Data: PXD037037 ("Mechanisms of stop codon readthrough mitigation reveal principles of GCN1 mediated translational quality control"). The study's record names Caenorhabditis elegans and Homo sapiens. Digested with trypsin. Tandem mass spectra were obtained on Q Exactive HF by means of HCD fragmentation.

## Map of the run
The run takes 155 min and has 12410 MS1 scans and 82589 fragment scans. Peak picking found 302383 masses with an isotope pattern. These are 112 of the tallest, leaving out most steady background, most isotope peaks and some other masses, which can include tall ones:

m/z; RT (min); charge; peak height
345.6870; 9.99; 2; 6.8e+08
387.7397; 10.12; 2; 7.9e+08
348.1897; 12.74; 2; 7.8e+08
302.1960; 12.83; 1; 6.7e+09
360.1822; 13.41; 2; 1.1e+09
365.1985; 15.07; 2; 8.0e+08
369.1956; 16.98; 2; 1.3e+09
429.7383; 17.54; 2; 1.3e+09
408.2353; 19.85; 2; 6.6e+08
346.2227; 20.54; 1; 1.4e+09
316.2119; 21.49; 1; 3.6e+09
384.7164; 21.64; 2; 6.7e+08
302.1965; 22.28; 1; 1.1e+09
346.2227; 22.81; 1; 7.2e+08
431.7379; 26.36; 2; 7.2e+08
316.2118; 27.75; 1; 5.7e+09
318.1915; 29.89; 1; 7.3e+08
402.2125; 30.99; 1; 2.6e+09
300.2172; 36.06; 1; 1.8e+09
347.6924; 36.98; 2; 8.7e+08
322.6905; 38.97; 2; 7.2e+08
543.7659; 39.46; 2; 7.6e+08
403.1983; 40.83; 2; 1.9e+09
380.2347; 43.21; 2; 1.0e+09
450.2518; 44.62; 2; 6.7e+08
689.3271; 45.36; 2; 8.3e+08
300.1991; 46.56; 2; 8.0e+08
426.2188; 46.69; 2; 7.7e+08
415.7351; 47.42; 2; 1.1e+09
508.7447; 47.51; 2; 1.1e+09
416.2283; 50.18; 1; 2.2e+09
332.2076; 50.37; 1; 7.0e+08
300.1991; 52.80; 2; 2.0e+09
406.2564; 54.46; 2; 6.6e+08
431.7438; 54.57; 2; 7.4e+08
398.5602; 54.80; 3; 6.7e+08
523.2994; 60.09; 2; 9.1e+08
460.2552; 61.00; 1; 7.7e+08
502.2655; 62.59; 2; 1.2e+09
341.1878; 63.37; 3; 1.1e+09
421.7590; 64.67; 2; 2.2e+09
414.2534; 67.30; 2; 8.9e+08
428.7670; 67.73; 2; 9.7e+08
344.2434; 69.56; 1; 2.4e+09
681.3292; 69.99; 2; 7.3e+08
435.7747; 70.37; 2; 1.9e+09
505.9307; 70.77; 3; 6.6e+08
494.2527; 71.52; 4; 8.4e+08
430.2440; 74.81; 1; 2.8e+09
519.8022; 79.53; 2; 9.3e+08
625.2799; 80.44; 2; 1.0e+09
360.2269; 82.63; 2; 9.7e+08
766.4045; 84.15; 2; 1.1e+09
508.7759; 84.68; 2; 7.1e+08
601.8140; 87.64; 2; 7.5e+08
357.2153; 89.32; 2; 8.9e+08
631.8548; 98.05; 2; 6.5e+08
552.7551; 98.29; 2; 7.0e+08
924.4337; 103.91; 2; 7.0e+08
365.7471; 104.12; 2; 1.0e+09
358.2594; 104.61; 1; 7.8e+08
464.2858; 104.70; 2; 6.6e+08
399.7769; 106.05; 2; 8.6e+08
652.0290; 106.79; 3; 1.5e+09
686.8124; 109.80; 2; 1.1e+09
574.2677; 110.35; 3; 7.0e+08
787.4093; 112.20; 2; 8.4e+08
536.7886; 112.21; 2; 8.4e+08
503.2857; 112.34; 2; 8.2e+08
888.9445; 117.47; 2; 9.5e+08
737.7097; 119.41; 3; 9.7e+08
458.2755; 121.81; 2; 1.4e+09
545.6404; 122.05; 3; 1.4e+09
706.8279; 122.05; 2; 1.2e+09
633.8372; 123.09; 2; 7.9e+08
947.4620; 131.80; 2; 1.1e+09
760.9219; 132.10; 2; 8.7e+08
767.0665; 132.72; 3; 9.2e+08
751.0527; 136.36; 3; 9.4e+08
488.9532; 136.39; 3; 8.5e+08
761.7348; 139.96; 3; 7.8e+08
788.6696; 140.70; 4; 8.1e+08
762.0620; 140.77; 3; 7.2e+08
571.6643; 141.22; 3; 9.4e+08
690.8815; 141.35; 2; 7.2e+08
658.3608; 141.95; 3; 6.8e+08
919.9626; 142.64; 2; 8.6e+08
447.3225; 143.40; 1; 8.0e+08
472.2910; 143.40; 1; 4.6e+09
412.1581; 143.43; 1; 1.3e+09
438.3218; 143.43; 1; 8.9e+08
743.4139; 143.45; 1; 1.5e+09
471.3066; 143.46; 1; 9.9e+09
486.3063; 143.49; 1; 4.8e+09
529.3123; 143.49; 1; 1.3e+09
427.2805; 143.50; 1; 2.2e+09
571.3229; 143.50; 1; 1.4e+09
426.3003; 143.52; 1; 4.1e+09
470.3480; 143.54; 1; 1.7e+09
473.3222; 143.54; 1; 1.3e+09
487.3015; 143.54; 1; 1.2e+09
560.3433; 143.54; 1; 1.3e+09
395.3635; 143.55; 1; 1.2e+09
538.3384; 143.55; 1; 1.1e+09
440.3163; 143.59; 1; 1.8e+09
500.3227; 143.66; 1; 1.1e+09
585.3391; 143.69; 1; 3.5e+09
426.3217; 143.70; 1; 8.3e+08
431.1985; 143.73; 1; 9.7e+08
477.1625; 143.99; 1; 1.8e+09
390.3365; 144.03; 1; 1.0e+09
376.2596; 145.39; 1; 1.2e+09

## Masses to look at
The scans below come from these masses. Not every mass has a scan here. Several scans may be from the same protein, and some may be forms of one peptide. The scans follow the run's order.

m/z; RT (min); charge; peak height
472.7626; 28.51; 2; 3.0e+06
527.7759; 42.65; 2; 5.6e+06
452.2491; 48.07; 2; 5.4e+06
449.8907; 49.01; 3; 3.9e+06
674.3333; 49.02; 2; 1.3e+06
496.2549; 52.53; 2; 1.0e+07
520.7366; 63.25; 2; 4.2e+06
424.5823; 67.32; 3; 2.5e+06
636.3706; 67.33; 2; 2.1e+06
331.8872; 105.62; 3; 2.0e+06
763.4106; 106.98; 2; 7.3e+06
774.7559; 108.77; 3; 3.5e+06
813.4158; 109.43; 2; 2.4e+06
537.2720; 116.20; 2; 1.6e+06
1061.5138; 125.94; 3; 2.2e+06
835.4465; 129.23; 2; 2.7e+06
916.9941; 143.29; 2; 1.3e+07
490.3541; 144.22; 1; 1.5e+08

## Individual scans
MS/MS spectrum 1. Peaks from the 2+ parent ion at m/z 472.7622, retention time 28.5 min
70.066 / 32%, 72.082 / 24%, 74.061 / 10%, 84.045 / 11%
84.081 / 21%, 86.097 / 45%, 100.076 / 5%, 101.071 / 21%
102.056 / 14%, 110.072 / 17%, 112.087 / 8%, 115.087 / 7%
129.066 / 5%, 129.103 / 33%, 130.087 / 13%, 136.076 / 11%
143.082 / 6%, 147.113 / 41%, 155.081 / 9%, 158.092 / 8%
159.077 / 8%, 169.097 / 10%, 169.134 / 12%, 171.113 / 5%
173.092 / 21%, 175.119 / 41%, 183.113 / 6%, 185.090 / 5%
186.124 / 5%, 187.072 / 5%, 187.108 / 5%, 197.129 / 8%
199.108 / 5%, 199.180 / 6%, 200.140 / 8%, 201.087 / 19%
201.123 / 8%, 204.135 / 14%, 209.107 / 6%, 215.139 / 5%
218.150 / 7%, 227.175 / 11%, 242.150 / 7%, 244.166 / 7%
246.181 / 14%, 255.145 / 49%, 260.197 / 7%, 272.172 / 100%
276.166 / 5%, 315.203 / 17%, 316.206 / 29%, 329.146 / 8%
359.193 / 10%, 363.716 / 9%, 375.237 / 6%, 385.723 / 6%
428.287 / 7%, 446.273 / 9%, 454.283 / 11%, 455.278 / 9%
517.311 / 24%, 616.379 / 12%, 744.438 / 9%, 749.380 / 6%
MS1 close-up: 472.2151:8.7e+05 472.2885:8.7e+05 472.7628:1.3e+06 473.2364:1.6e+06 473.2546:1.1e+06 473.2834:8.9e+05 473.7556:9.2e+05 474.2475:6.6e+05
Fragment matches: 175.119 (y1 +R) | 276.166 (y2 +T) | 375.237 (y3 +V) | 446.273 (y4 +A) | 517.311 (y5 +A) | 616.379 (y6 +V) | 744.438 (y7 +Q) | 201.087 (b2 +AE) | 329.146 (b3 +Q) | 158.092 (y1-NH3) | 363.716 (y7-H2O++) | 173.092 (a2) | 242.150 (int. VAA) | 72.082 (imm V) | 74.061 (imm T) | 84.045 (imm E-H2O) | 101.071 (imm Q) | 102.056 (imm E) | 112.087 (imm R-NH3)
Peptide candidates:
1. AEQVAAVTR (very high)

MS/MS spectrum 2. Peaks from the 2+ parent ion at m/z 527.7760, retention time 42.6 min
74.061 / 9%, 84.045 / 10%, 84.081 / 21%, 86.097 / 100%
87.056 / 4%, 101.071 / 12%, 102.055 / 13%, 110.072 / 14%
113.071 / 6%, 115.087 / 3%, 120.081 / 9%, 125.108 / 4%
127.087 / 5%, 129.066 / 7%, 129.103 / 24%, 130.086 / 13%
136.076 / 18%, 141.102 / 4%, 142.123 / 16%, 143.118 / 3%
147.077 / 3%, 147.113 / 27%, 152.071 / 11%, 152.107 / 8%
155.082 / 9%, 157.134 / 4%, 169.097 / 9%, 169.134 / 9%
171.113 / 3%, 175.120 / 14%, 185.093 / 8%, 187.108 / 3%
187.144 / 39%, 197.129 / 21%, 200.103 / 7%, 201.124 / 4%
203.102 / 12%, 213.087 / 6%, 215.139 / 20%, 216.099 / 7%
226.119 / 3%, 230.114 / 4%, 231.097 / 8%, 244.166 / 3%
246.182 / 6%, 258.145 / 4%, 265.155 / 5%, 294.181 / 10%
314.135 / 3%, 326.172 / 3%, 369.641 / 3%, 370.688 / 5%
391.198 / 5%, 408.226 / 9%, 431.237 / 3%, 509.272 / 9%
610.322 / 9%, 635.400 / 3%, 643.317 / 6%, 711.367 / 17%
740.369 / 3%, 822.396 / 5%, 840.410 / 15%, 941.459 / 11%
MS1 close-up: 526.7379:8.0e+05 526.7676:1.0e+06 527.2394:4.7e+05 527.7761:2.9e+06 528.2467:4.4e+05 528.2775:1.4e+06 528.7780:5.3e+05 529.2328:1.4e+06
Fragment matches: 147.113 (y1 +K) | 294.181 (y2 +F) | 408.226 (y3 +N) | 509.272 (y4 +T) | 610.322 (y5 +T) | 711.367 (y6 +T) | 840.410 (y7 +E) | 941.459 (y8 +T) | 215.139 (b2 +LT) | 129.103 (y1-H2O) | 130.086 (y1-NH3) | 391.198 (y3-NH3) | 822.396 (y7-H2O) | 197.129 (b2-H2O) | 326.172 (b3-H2O) | 187.144 (a2) | 185.093 (int. TT-H2O) | 203.102 (int. TT) | 213.087 (int. TE-H2O) | 216.099 (int. TN) | 231.097 (int. TE) | 74.061 (imm T) | 84.045 (imm E-H2O) | 84.081 (imm K-NH3) | 86.097 (imm L/I) | 87.056 (imm N) | 102.055 (imm E) | 120.081 (imm F)
Peptide candidates:
1. LTETTTNFK (very high)

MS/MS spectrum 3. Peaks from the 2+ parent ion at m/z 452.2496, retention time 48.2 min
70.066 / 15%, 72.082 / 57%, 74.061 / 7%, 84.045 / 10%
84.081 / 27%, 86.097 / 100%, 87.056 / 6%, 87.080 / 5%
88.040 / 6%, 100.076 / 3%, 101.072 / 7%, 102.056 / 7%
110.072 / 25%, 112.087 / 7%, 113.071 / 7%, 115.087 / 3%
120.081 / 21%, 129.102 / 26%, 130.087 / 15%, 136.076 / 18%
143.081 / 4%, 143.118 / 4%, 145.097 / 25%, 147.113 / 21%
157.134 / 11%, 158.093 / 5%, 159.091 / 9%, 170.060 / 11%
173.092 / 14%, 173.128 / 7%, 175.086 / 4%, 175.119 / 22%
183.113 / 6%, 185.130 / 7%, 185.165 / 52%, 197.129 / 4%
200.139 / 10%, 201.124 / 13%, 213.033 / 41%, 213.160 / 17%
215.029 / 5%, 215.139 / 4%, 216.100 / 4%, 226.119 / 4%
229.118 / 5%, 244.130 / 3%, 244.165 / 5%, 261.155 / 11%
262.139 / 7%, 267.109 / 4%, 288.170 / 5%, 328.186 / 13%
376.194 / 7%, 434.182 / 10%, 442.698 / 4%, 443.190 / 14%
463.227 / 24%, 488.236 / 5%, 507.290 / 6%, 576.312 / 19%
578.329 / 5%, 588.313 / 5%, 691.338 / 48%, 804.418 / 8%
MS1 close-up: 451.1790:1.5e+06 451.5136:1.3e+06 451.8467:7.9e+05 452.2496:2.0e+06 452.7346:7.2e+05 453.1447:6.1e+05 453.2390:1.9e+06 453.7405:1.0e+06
Fragment matches: 175.119 (y1 +R) | 376.194 (y4 +SGG) | 463.227 (y5 +S) | 576.312 (y6 +I) | 691.338 (y7 +D) | 804.418 (y8 +L) | 213.160 (b2 +VL) | 328.186 (b3 +D) | 158.093 (y1-NH3) | 185.165 (a2) | 173.128 (int. IS-CO) | 183.113 (int. IS-H2O) | 201.124 (int. IS) | 229.118 (int. LD) | 72.082 (imm V) | 86.097 (imm L/I) | 88.040 (imm D) | 112.087 (imm R-NH3)
Peptide candidates:
1. VLDISSGGR (very high)

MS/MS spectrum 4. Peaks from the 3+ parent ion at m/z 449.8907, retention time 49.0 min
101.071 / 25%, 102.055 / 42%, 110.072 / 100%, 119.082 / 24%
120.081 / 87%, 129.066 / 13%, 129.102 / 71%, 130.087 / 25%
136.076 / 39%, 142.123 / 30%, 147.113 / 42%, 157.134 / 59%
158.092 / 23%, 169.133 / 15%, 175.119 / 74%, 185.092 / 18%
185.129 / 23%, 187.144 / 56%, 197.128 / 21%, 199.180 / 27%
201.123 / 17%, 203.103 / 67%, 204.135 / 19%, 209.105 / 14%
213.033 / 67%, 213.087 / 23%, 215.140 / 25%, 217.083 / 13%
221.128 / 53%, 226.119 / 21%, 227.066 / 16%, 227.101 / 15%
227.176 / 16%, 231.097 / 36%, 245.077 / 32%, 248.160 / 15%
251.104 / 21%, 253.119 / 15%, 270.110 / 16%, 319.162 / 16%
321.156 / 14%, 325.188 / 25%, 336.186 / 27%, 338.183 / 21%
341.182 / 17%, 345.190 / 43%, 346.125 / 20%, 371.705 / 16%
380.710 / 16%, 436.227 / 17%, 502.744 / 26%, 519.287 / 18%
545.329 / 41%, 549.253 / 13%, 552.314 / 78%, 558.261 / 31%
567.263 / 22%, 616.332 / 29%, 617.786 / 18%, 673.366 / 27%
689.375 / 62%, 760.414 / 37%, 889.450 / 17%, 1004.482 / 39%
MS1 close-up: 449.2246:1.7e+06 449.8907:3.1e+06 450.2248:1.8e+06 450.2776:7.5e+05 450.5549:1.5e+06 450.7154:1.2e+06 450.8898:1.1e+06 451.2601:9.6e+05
Fragment matches: 175.119 (y1 +R) | 338.183 (y2 +Y) | 552.314 (y4 +TL) | 689.375 (y5 +H) | 345.190 (y5++) | 760.414 (y6 +A) | 380.710 (y6++) | 889.450 (y7 +E) | 1004.482 (y8 +D) | 502.744 (y8++) | 567.263 (y9++ +E) | 617.786 (y10++ +T) | 215.140 (b2 +IT) | 158.092 (y1-NH3) | 321.156 (y2-NH3) | 336.186 (y5-H2O++) | 371.705 (y6-H2O++) | 436.227 (y7-H2O++) | 558.261 (y9-H2O++) | 197.128 (b2-H2O) | 187.144 (a2) | 203.103 (int. TE-CO) | 209.105 (int. AH) | 213.087 (int. TE-H2O) | 217.083 (int. ED-CO) | 227.066 (int. ED-H2O) | 231.097 (int. TE) | 245.077 (int. ED) | 346.125 (int. TED) | 102.055 (imm E) | 110.072 (imm H) | 136.076 (imm Y)
Peptide candidates:
1. ITEDEAHTLYR (very high)

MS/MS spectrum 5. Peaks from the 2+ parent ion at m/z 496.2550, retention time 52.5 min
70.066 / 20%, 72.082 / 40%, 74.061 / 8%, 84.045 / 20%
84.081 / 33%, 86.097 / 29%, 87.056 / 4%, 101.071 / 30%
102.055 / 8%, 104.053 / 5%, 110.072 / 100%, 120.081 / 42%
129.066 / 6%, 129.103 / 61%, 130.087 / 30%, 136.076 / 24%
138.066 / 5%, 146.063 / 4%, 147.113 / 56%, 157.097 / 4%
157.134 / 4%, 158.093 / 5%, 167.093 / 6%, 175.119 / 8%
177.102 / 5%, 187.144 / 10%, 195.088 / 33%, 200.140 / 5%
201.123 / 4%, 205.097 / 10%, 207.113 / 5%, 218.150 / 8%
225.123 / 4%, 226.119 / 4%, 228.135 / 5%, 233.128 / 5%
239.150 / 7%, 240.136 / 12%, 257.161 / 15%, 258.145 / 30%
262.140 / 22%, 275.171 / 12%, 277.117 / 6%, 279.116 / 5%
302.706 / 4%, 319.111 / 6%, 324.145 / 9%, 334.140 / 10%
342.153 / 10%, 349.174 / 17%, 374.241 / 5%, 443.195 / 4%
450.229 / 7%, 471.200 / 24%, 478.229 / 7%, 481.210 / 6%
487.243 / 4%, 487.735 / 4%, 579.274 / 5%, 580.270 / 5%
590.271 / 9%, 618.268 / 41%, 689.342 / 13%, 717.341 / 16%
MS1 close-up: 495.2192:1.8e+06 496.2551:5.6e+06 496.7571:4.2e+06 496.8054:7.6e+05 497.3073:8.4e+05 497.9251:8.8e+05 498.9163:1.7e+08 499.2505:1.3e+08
Fragment matches: 147.113 (y1 +K) | 275.171 (y2 +Q) | 374.241 (y3 +V) | 195.088 (b2 +HG) | 342.153 (b3 +F) | 471.200 (b4 +E) | 618.268 (b5 +F) | 717.341 (b6 +V) | 129.103 (y1-H2O) | 130.087 (y1-NH3) | 257.161 (y2-H2O) | 258.145 (y2-NH3) | 324.145 (b3-H2O) | 167.093 (a2) | 590.271 (a5) | 689.342 (a6) | 177.102 (int. GF-CO) | 200.140 (int. VQ-CO) | 205.097 (int. GF) | 228.135 (int. VQ) | 277.117 (int. FE) | 334.140 (int. GFE) | 481.210 (int. GFEF) | 72.082 (imm V) | 84.045 (imm E-H2O) | 84.081 (imm K-NH3) | 101.071 (imm Q) | 102.055 (imm E) | 110.072 (imm H) | 120.081 (imm F)
Peptide candidates:
1. HGFEFVQK (very high)

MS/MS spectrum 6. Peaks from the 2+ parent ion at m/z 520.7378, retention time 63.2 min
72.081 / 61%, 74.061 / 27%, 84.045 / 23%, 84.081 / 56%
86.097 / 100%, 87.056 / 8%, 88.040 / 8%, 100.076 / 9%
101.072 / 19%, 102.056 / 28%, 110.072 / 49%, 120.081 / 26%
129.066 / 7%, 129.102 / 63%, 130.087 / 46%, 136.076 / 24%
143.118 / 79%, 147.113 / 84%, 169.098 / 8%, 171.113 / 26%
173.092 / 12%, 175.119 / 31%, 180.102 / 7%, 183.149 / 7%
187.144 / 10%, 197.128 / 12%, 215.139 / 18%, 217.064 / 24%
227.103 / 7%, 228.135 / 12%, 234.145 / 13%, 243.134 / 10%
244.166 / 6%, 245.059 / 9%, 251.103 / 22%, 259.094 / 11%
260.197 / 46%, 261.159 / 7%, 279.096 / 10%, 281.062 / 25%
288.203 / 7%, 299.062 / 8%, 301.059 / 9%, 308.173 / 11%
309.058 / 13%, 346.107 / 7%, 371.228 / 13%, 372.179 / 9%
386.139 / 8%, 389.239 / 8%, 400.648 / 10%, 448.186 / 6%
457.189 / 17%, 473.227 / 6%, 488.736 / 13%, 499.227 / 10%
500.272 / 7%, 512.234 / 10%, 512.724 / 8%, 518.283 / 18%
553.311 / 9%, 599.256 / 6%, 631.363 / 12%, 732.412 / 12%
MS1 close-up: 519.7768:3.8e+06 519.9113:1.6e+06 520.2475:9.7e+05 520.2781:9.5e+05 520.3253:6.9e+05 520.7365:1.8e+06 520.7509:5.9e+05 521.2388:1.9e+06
Fragment matches: 147.113 (y1 +K) | 389.239 (y3 +LE) | 518.283 (y4 +E) | 631.363 (y5 +I) | 129.102 (y1-H2O) | 130.087 (y1-NH3) | 371.228 (y3-H2O) | 500.272 (y4-H2O) | 245.059 (b2-H2O) | 346.107 (b3-CH4SO) | 488.736 (p-CH4SO++) | 372.179 (int. ELE) | 84.045 (imm E-H2O) | 84.081 (imm K-NH3) | 86.097 (imm L/I) | 88.040 (imm D) | 102.056 (imm E)
Peptide candidates:
1. M[Oxidation]DM[Oxidation]IELEK (low)
2. M[Oxidation]DM[Oxidation]IEELK (very low)
The order of two neighbouring residues is in doubt.

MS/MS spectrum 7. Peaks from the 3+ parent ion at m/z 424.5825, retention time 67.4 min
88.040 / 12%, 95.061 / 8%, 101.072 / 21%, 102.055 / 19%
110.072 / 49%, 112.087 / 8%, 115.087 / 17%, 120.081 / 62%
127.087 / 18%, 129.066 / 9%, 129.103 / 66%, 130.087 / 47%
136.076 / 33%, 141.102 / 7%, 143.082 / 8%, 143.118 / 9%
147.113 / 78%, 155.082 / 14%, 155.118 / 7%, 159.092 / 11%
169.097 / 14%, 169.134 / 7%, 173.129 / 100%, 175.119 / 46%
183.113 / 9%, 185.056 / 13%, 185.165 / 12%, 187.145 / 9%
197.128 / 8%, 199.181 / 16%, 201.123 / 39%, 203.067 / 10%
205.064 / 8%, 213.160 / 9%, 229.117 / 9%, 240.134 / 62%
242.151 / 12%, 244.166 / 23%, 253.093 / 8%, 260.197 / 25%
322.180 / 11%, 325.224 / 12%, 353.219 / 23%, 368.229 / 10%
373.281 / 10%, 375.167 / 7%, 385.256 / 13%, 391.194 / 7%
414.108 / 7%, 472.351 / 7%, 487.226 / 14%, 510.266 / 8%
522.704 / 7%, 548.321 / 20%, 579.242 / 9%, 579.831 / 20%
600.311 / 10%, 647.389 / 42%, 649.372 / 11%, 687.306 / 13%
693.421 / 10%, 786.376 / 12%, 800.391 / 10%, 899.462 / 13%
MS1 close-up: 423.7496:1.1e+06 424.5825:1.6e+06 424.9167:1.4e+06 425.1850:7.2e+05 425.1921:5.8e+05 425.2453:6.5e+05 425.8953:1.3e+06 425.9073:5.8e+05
Fragment matches: 147.113 (y1 +K) | 260.197 (y2 +L) | 373.281 (y3 +L) | 187.145 (y3++) | 472.351 (y4 +V) | 579.831 (y10++) | 600.311 (b5) | 800.391 (b7 +AE) | 899.462 (b8 +V) | 129.103 (y1-H2O) | 130.087 (y1-NH3) | 197.128 (b2-H2O) | 88.040 (imm D) | 102.055 (imm E) | 112.087 (imm R-NH3)
Peptide candidates:
1. ITRNDAEVLLK (very high)

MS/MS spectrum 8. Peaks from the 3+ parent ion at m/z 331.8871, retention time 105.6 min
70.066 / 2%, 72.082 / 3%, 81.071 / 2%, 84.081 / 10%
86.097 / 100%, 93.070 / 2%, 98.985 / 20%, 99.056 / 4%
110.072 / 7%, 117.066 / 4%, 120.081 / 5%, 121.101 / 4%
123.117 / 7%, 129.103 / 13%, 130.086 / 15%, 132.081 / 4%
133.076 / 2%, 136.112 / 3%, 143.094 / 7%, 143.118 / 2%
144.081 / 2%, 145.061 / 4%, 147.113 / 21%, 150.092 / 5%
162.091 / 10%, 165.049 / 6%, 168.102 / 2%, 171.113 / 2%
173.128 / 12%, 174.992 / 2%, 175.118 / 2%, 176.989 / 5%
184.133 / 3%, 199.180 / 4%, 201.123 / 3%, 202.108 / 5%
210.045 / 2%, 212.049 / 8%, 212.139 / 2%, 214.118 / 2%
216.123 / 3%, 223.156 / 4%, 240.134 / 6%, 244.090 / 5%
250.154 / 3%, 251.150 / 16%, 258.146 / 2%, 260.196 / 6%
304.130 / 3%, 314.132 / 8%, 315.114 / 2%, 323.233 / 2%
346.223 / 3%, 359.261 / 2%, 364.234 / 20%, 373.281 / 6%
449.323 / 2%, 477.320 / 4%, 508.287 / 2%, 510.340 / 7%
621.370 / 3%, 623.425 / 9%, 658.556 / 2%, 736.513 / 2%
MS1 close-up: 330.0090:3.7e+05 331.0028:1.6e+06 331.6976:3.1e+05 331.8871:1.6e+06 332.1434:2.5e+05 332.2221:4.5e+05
Fragment matches: 147.113 (y1 +K) | 260.196 (y2 +I) | 373.281 (y3 +L) | 510.340 (y4 +H) | 623.425 (y5 +L) | 736.513 (y6 +I) | 171.113 (b2 +LG) | 258.146 (b3 +S) | 621.370 (b6 +ILH) | 129.103 (y1-H2O) | 130.086 (y1-NH3) | 240.134 (b3-H2O) | 143.118 (a2) | 117.066 (int. GS-CO) | 145.061 (int. GS) | 173.128 (int. SI-CO) | 201.123 (int. SI) | 223.156 (int. LH-CO) | 251.150 (int. LH) | 364.234 (int. ILH) | 477.320 (int. ILHL) | 84.081 (imm K-NH3) | 86.097 (imm L/I) | 110.072 (imm H)
Peptide candidates:
1. LGSILHLIK (very high)

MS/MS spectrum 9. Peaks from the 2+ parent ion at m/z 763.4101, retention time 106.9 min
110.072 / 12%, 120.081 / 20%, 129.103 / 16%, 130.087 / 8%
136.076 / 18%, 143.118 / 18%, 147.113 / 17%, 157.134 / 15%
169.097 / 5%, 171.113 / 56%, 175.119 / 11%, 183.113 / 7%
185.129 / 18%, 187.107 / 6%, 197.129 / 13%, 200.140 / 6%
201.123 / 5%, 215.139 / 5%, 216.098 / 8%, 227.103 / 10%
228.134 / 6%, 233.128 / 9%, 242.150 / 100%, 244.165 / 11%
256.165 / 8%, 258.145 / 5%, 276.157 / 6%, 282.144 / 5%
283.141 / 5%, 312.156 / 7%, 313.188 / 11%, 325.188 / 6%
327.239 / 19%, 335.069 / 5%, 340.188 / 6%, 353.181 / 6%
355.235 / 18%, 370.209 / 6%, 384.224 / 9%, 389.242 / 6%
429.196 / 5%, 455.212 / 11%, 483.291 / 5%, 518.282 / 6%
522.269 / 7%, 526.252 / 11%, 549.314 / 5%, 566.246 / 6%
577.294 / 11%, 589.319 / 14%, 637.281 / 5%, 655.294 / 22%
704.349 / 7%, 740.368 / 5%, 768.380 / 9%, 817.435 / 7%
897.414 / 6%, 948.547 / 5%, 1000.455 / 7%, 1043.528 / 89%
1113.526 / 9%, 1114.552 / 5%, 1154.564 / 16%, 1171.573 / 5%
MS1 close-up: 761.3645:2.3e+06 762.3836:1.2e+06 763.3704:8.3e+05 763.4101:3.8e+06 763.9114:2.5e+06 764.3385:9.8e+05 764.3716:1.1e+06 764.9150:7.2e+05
Fragment matches: 147.113 (y1 +K) | 276.157 (y2 +E) | 389.242 (y3 +I) | 518.282 (y4 +E) | 589.319 (y5 +A) | 704.349 (y6 +D) | 817.435 (y7 +L) | 1043.528 (y9 +PE) | 522.269 (y9++) | 1171.573 (y10 +Q) | 171.113 (b2 +VA) | 242.150 (b3 +A) | 355.235 (b4 +L) | 483.291 (b5 +Q) | 129.103 (y1-H2O) | 130.087 (y1-NH3) | 258.145 (y2-H2O) | 1154.564 (y10-NH3) | 577.294 (y10-H2O++) | 143.118 (a2) | 327.239 (a4) | 157.134 (int. AL-CO) | 185.129 (int. AL) | 227.103 (int. PE) | 256.165 (int. AAL) | 313.188 (int. ALQ) | 340.188 (int. PEL) | 384.224 (int. AALQ) | 429.196 (int. ELDA) | 455.212 (int. PELD) | 526.252 (int. PELDA) | 655.294 (int. PELDAE)
Peptide candidates:
1. VAALQPELDAEIEK (very high)

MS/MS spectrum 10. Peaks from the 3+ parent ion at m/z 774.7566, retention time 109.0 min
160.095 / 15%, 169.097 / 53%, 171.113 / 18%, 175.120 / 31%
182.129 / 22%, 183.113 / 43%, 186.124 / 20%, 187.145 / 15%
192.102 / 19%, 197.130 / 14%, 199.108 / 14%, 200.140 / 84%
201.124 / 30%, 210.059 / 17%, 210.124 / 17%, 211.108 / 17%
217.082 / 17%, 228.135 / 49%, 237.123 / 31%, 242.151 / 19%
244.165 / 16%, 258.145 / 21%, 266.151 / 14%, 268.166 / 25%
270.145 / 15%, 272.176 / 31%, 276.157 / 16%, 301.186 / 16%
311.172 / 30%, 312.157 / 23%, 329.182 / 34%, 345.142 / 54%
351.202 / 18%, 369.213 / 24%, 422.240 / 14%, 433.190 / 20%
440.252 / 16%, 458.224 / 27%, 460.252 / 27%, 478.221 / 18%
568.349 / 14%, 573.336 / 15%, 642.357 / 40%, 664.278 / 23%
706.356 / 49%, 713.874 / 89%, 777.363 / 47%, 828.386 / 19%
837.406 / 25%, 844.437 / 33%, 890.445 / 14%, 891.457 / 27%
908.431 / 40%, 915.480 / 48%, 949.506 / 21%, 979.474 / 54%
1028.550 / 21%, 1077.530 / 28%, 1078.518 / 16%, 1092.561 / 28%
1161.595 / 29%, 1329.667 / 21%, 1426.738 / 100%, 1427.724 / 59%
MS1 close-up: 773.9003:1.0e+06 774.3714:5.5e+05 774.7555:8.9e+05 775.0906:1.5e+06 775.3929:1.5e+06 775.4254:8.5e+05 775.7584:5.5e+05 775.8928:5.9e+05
Fragment matches: 460.252 (y5) | 573.336 (y6 +I) | 949.506 (y10) | 1161.595 (y12 +PD) | 1426.738 (y15 +PPA) | 713.874 (y15++) | 228.135 (b2 +QV) | 329.182 (b3 +T) | 258.145 (y2-NH3) | 210.124 (b2-H2O) | 211.108 (b2-NH3) | 311.172 (b3-H2O) | 312.157 (b3-NH3) | 440.252 (b9-NH3++) | 200.140 (a2) | 301.186 (a3) | 242.151 (int. IGA) | 266.151 (int. PPA) | 268.166 (int. PAV) | 270.145 (int. TPA) | 345.142 (int. DASA) | 369.213 (int. VTPA) | 568.349 (int. PAVTAK)
Peptide candidates:
1. QVTPAVTAKPPAPDASAFIGAGQK (high)

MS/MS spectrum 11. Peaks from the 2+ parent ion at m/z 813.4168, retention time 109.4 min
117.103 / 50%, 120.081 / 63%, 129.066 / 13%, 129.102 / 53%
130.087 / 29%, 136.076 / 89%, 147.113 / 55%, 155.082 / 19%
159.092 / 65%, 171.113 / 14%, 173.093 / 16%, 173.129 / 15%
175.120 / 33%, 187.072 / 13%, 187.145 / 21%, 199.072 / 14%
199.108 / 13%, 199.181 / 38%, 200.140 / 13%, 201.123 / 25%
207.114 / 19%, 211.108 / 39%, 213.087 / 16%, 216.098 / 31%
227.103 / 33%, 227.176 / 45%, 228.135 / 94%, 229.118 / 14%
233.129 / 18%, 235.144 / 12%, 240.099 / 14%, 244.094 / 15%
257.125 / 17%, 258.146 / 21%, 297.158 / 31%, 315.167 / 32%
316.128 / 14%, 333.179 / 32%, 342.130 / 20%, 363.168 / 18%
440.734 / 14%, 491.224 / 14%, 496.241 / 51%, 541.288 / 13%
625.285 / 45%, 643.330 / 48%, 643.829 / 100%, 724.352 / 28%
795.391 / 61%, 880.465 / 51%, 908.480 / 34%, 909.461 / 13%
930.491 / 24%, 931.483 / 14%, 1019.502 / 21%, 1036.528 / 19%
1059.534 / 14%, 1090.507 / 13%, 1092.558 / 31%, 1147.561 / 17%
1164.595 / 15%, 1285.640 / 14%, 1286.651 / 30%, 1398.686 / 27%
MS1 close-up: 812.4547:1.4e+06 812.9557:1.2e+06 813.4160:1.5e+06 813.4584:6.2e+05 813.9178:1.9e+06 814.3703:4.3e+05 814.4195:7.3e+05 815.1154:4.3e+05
Fragment matches: 147.113 (y1 +K) | 333.179 (y3 +GE) | 496.241 (y4 +Y) | 625.285 (y5 +E) | 724.352 (y6 +V) | 795.391 (y7 +A) | 908.480 (y8 +I) | 1036.528 (y9 +Q) | 1164.595 (y10 +Q) | 1398.686 (y12 +SF) | 228.135 (b2 +VQ) | 315.167 (b3 +S) | 129.102 (y1-H2O) | 130.087 (y1-NH3) | 258.146 (y2-H2O) | 1019.502 (y9-NH3) | 1147.561 (y10-NH3) | 211.108 (b2-NH3) | 297.158 (b3-H2O) | 200.140 (a2) | 171.113 (int. AV) | 187.072 (int. GE) | 201.123 (int. VE-CO) | 216.098 (int. QS) | 229.118 (int. VE) | 257.125 (int. QQ) | 363.168 (int. QSF) | 491.224 (int. QSFQ) | 120.081 (imm F) | 136.076 (imm Y)
Peptide candidates:
1. VQSFQQIAVEYGEK (very high)

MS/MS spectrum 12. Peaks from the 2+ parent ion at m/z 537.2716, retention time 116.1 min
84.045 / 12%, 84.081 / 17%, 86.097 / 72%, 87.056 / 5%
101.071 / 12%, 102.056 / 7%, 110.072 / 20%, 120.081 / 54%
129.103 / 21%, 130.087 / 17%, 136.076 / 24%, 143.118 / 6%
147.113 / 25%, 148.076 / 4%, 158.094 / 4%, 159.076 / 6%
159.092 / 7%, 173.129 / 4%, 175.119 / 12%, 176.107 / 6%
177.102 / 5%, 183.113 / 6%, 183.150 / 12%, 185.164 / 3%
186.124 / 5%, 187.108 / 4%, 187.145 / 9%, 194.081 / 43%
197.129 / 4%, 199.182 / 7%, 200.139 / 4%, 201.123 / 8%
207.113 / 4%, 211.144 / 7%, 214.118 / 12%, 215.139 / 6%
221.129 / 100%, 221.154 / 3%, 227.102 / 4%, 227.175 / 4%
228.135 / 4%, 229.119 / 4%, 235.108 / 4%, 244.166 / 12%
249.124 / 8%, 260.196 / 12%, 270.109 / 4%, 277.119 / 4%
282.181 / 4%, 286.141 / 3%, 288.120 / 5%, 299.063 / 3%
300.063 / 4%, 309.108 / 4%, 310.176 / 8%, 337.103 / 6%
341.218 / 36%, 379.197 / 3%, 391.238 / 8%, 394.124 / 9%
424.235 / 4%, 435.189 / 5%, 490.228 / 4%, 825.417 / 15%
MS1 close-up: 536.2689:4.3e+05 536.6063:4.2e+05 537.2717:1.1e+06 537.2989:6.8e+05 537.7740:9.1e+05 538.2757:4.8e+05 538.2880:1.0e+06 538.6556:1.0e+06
Fragment matches: 147.113 (y1 +K) | 260.196 (y2 +L) | 391.238 (y3 +M) | 825.417 (y7) | 249.124 (b2 +TF) | 129.103 (y1-H2O) | 130.087 (y1-NH3) | 221.129 (a2) | 159.076 (int. GT) | 270.109 (int. GTE-H2O) | 277.119 (int. EF) | 288.120 (int. GTE) | 435.189 (int. FGTE) | 84.045 (imm E-H2O) | 84.081 (imm K-NH3) | 86.097 (imm L/I) | 102.056 (imm E) | 120.081 (imm F)
Peptide candidates:
1. TFGTEFMLK (high)

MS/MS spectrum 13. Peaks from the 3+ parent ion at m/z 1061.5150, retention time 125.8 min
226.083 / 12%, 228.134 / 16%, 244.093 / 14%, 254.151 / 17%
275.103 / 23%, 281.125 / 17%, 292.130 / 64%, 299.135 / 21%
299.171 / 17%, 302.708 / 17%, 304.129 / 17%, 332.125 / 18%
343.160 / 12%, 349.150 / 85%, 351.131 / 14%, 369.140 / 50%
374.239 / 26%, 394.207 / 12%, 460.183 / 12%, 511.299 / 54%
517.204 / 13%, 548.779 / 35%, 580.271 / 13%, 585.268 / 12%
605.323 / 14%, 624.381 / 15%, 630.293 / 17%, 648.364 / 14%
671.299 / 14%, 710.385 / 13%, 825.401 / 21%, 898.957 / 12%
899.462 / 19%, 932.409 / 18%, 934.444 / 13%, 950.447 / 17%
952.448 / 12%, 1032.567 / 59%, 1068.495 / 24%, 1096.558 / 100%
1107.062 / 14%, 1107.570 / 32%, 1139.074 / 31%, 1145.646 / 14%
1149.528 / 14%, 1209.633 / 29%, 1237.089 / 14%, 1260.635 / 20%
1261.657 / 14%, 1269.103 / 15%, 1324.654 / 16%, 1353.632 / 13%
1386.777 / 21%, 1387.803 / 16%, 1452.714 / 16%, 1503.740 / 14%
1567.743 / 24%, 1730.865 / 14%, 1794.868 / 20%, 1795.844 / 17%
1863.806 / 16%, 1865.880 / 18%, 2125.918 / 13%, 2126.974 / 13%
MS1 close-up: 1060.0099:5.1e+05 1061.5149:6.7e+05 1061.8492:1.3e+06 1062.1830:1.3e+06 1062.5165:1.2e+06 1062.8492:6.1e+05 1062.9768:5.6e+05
Fragment matches: 374.239 (y3 +QVK) | 511.299 (y4 +H) | 624.381 (y5 +I) | 1096.558 (y9) | 548.779 (y9++) | 1209.633 (y10 +L) | 605.323 (y10++) | 1324.654 (y11 +D) | 1452.714 (y12 +Q) | 1567.743 (y13 +D) | 1794.868 (y15 +NL) | 1865.880 (y16 +A) | 1139.074 (y20++) | 349.150 (b3 +GQY) | 1503.740 (y13-CH4SO) | 1730.865 (y15-CH4SO) | 1107.062 (y20-CH4SO++) | 332.125 (b3-NH3) | 460.183 (b4-NH3) | 517.204 (b5-NH3) | 630.293 (b6-NH3) | 281.125 (int. PNS-H2O) | 299.135 (int. PNS) | 299.171 (int. QGL) | 343.160 (int. NLD) | 1107.570 (y20-CH4SO++ isotope)
Peptide candidates:
1. GQYQGLSGDPNSLANLDQDLPNNM[Oxidation]IHQVK (high)

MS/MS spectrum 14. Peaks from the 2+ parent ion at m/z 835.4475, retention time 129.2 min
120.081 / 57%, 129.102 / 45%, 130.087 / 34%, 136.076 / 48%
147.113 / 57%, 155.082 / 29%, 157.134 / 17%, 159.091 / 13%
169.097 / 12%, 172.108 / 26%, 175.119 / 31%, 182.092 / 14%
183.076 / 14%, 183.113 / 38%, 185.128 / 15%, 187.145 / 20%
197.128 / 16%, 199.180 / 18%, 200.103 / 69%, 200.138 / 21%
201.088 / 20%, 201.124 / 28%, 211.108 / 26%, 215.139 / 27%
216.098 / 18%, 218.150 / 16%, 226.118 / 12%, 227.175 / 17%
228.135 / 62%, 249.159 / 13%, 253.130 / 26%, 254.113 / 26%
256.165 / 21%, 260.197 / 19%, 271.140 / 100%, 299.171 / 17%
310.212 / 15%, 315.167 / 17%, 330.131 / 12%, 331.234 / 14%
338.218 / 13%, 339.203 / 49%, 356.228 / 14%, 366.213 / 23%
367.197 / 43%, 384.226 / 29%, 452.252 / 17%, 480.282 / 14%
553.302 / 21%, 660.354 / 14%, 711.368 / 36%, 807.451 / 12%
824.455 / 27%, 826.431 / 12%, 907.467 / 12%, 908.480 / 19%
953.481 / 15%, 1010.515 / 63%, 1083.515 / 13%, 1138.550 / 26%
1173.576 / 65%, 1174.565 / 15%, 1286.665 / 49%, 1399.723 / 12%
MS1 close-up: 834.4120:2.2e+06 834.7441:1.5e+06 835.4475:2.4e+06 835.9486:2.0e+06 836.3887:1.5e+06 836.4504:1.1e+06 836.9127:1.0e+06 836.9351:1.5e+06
Fragment matches: 147.113 (y1 +K) | 218.150 (y2 +A) | 452.252 (y4 +SF) | 553.302 (y5 +T) | 711.368 (y7 +GT) | 824.455 (y8 +L) | 1010.515 (y10 +GE) | 1173.576 (y11 +Y) | 1286.665 (y12 +L) | 200.103 (b2 +QA) | 271.140 (b3 +A) | 384.226 (b4 +I) | 129.102 (y1-H2O) | 130.087 (y1-NH3) | 200.138 (y2-H2O) | 201.124 (y2-NH3) | 182.092 (b2-H2O) | 183.076 (b2-NH3) | 253.130 (b3-H2O) | 254.113 (b3-NH3) | 366.213 (b4-H2O) | 367.197 (b4-NH3) | 480.282 (b5-NH3) | 172.108 (a2) | 356.228 (a4) | 826.431 (p-H2O++) | 157.134 (int. AI-CO) | 185.128 (int. AI) | 199.180 (int. IL-CO) | 227.175 (int. IL) | 256.165 (int. AAI) | 120.081 (imm F) | 136.076 (imm Y)
Peptide candidates:
1. QAAILYGELGTTSFAK (very high)

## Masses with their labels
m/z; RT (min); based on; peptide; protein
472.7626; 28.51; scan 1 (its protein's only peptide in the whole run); AEQVAAVTR; mage-1 (rests on one peptide)
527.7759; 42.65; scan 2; LTETTTNFK; CCHC-type domain-containing protein (P91223)
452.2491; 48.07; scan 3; VLDISSGGR; uggt-1
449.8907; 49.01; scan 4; ITEDEAHTLYR; CCHC-type domain-containing protein (P91223)
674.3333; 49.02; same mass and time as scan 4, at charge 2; ITEDEAHTLYR; CCHC-type domain-containing protein (P91223)
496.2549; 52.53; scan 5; HGFEFVQK; uggt-1
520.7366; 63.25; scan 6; M[Oxidation]DM[Oxidation]IELEK (uncertain); dnc-3, if the peptide is right
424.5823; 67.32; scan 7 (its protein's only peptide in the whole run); ITRNDAEVLLK; sem-5 (rests on one peptide)
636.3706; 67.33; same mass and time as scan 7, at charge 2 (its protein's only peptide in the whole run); ITRNDAEVLLK; sem-5 (rests on one peptide)
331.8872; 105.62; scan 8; LGSILHLIK; uggt-1
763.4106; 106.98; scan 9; VAALQPELDAEIEK; dnc-3
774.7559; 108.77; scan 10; QVTPAVTAKPPAPDASAFIGAGQK; ufd-1
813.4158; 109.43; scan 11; VQSFQQIAVEYGEK; uggt-1
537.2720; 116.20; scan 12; TFGTEFMLK; lin-13
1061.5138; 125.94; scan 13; GQYQGLSGDPNSLANLDQDLPNNM[Oxidation]IHQVK; uggt-1
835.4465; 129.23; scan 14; QAAILYGELGTTSFAK; uggt-1
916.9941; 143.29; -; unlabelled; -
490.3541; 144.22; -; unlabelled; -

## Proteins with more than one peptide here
- Scans 2 and 4: 2 peptides of CCHC-type domain-containing protein (CELE_F07E5.5, P91223). These scans cover residues 125-133 and 148-158 of its 384 residues.
- Scans 3, 5, 8, 11, 13 and 14: 6 peptides of UDP-Glucose Glycoprotein glucosylTransferase (uggt-1, Q9GPA0). These scans cover residues 110-123, 168-183, 579-586, 838-846, 961-969 and 1382-1410 of its 1493 residues.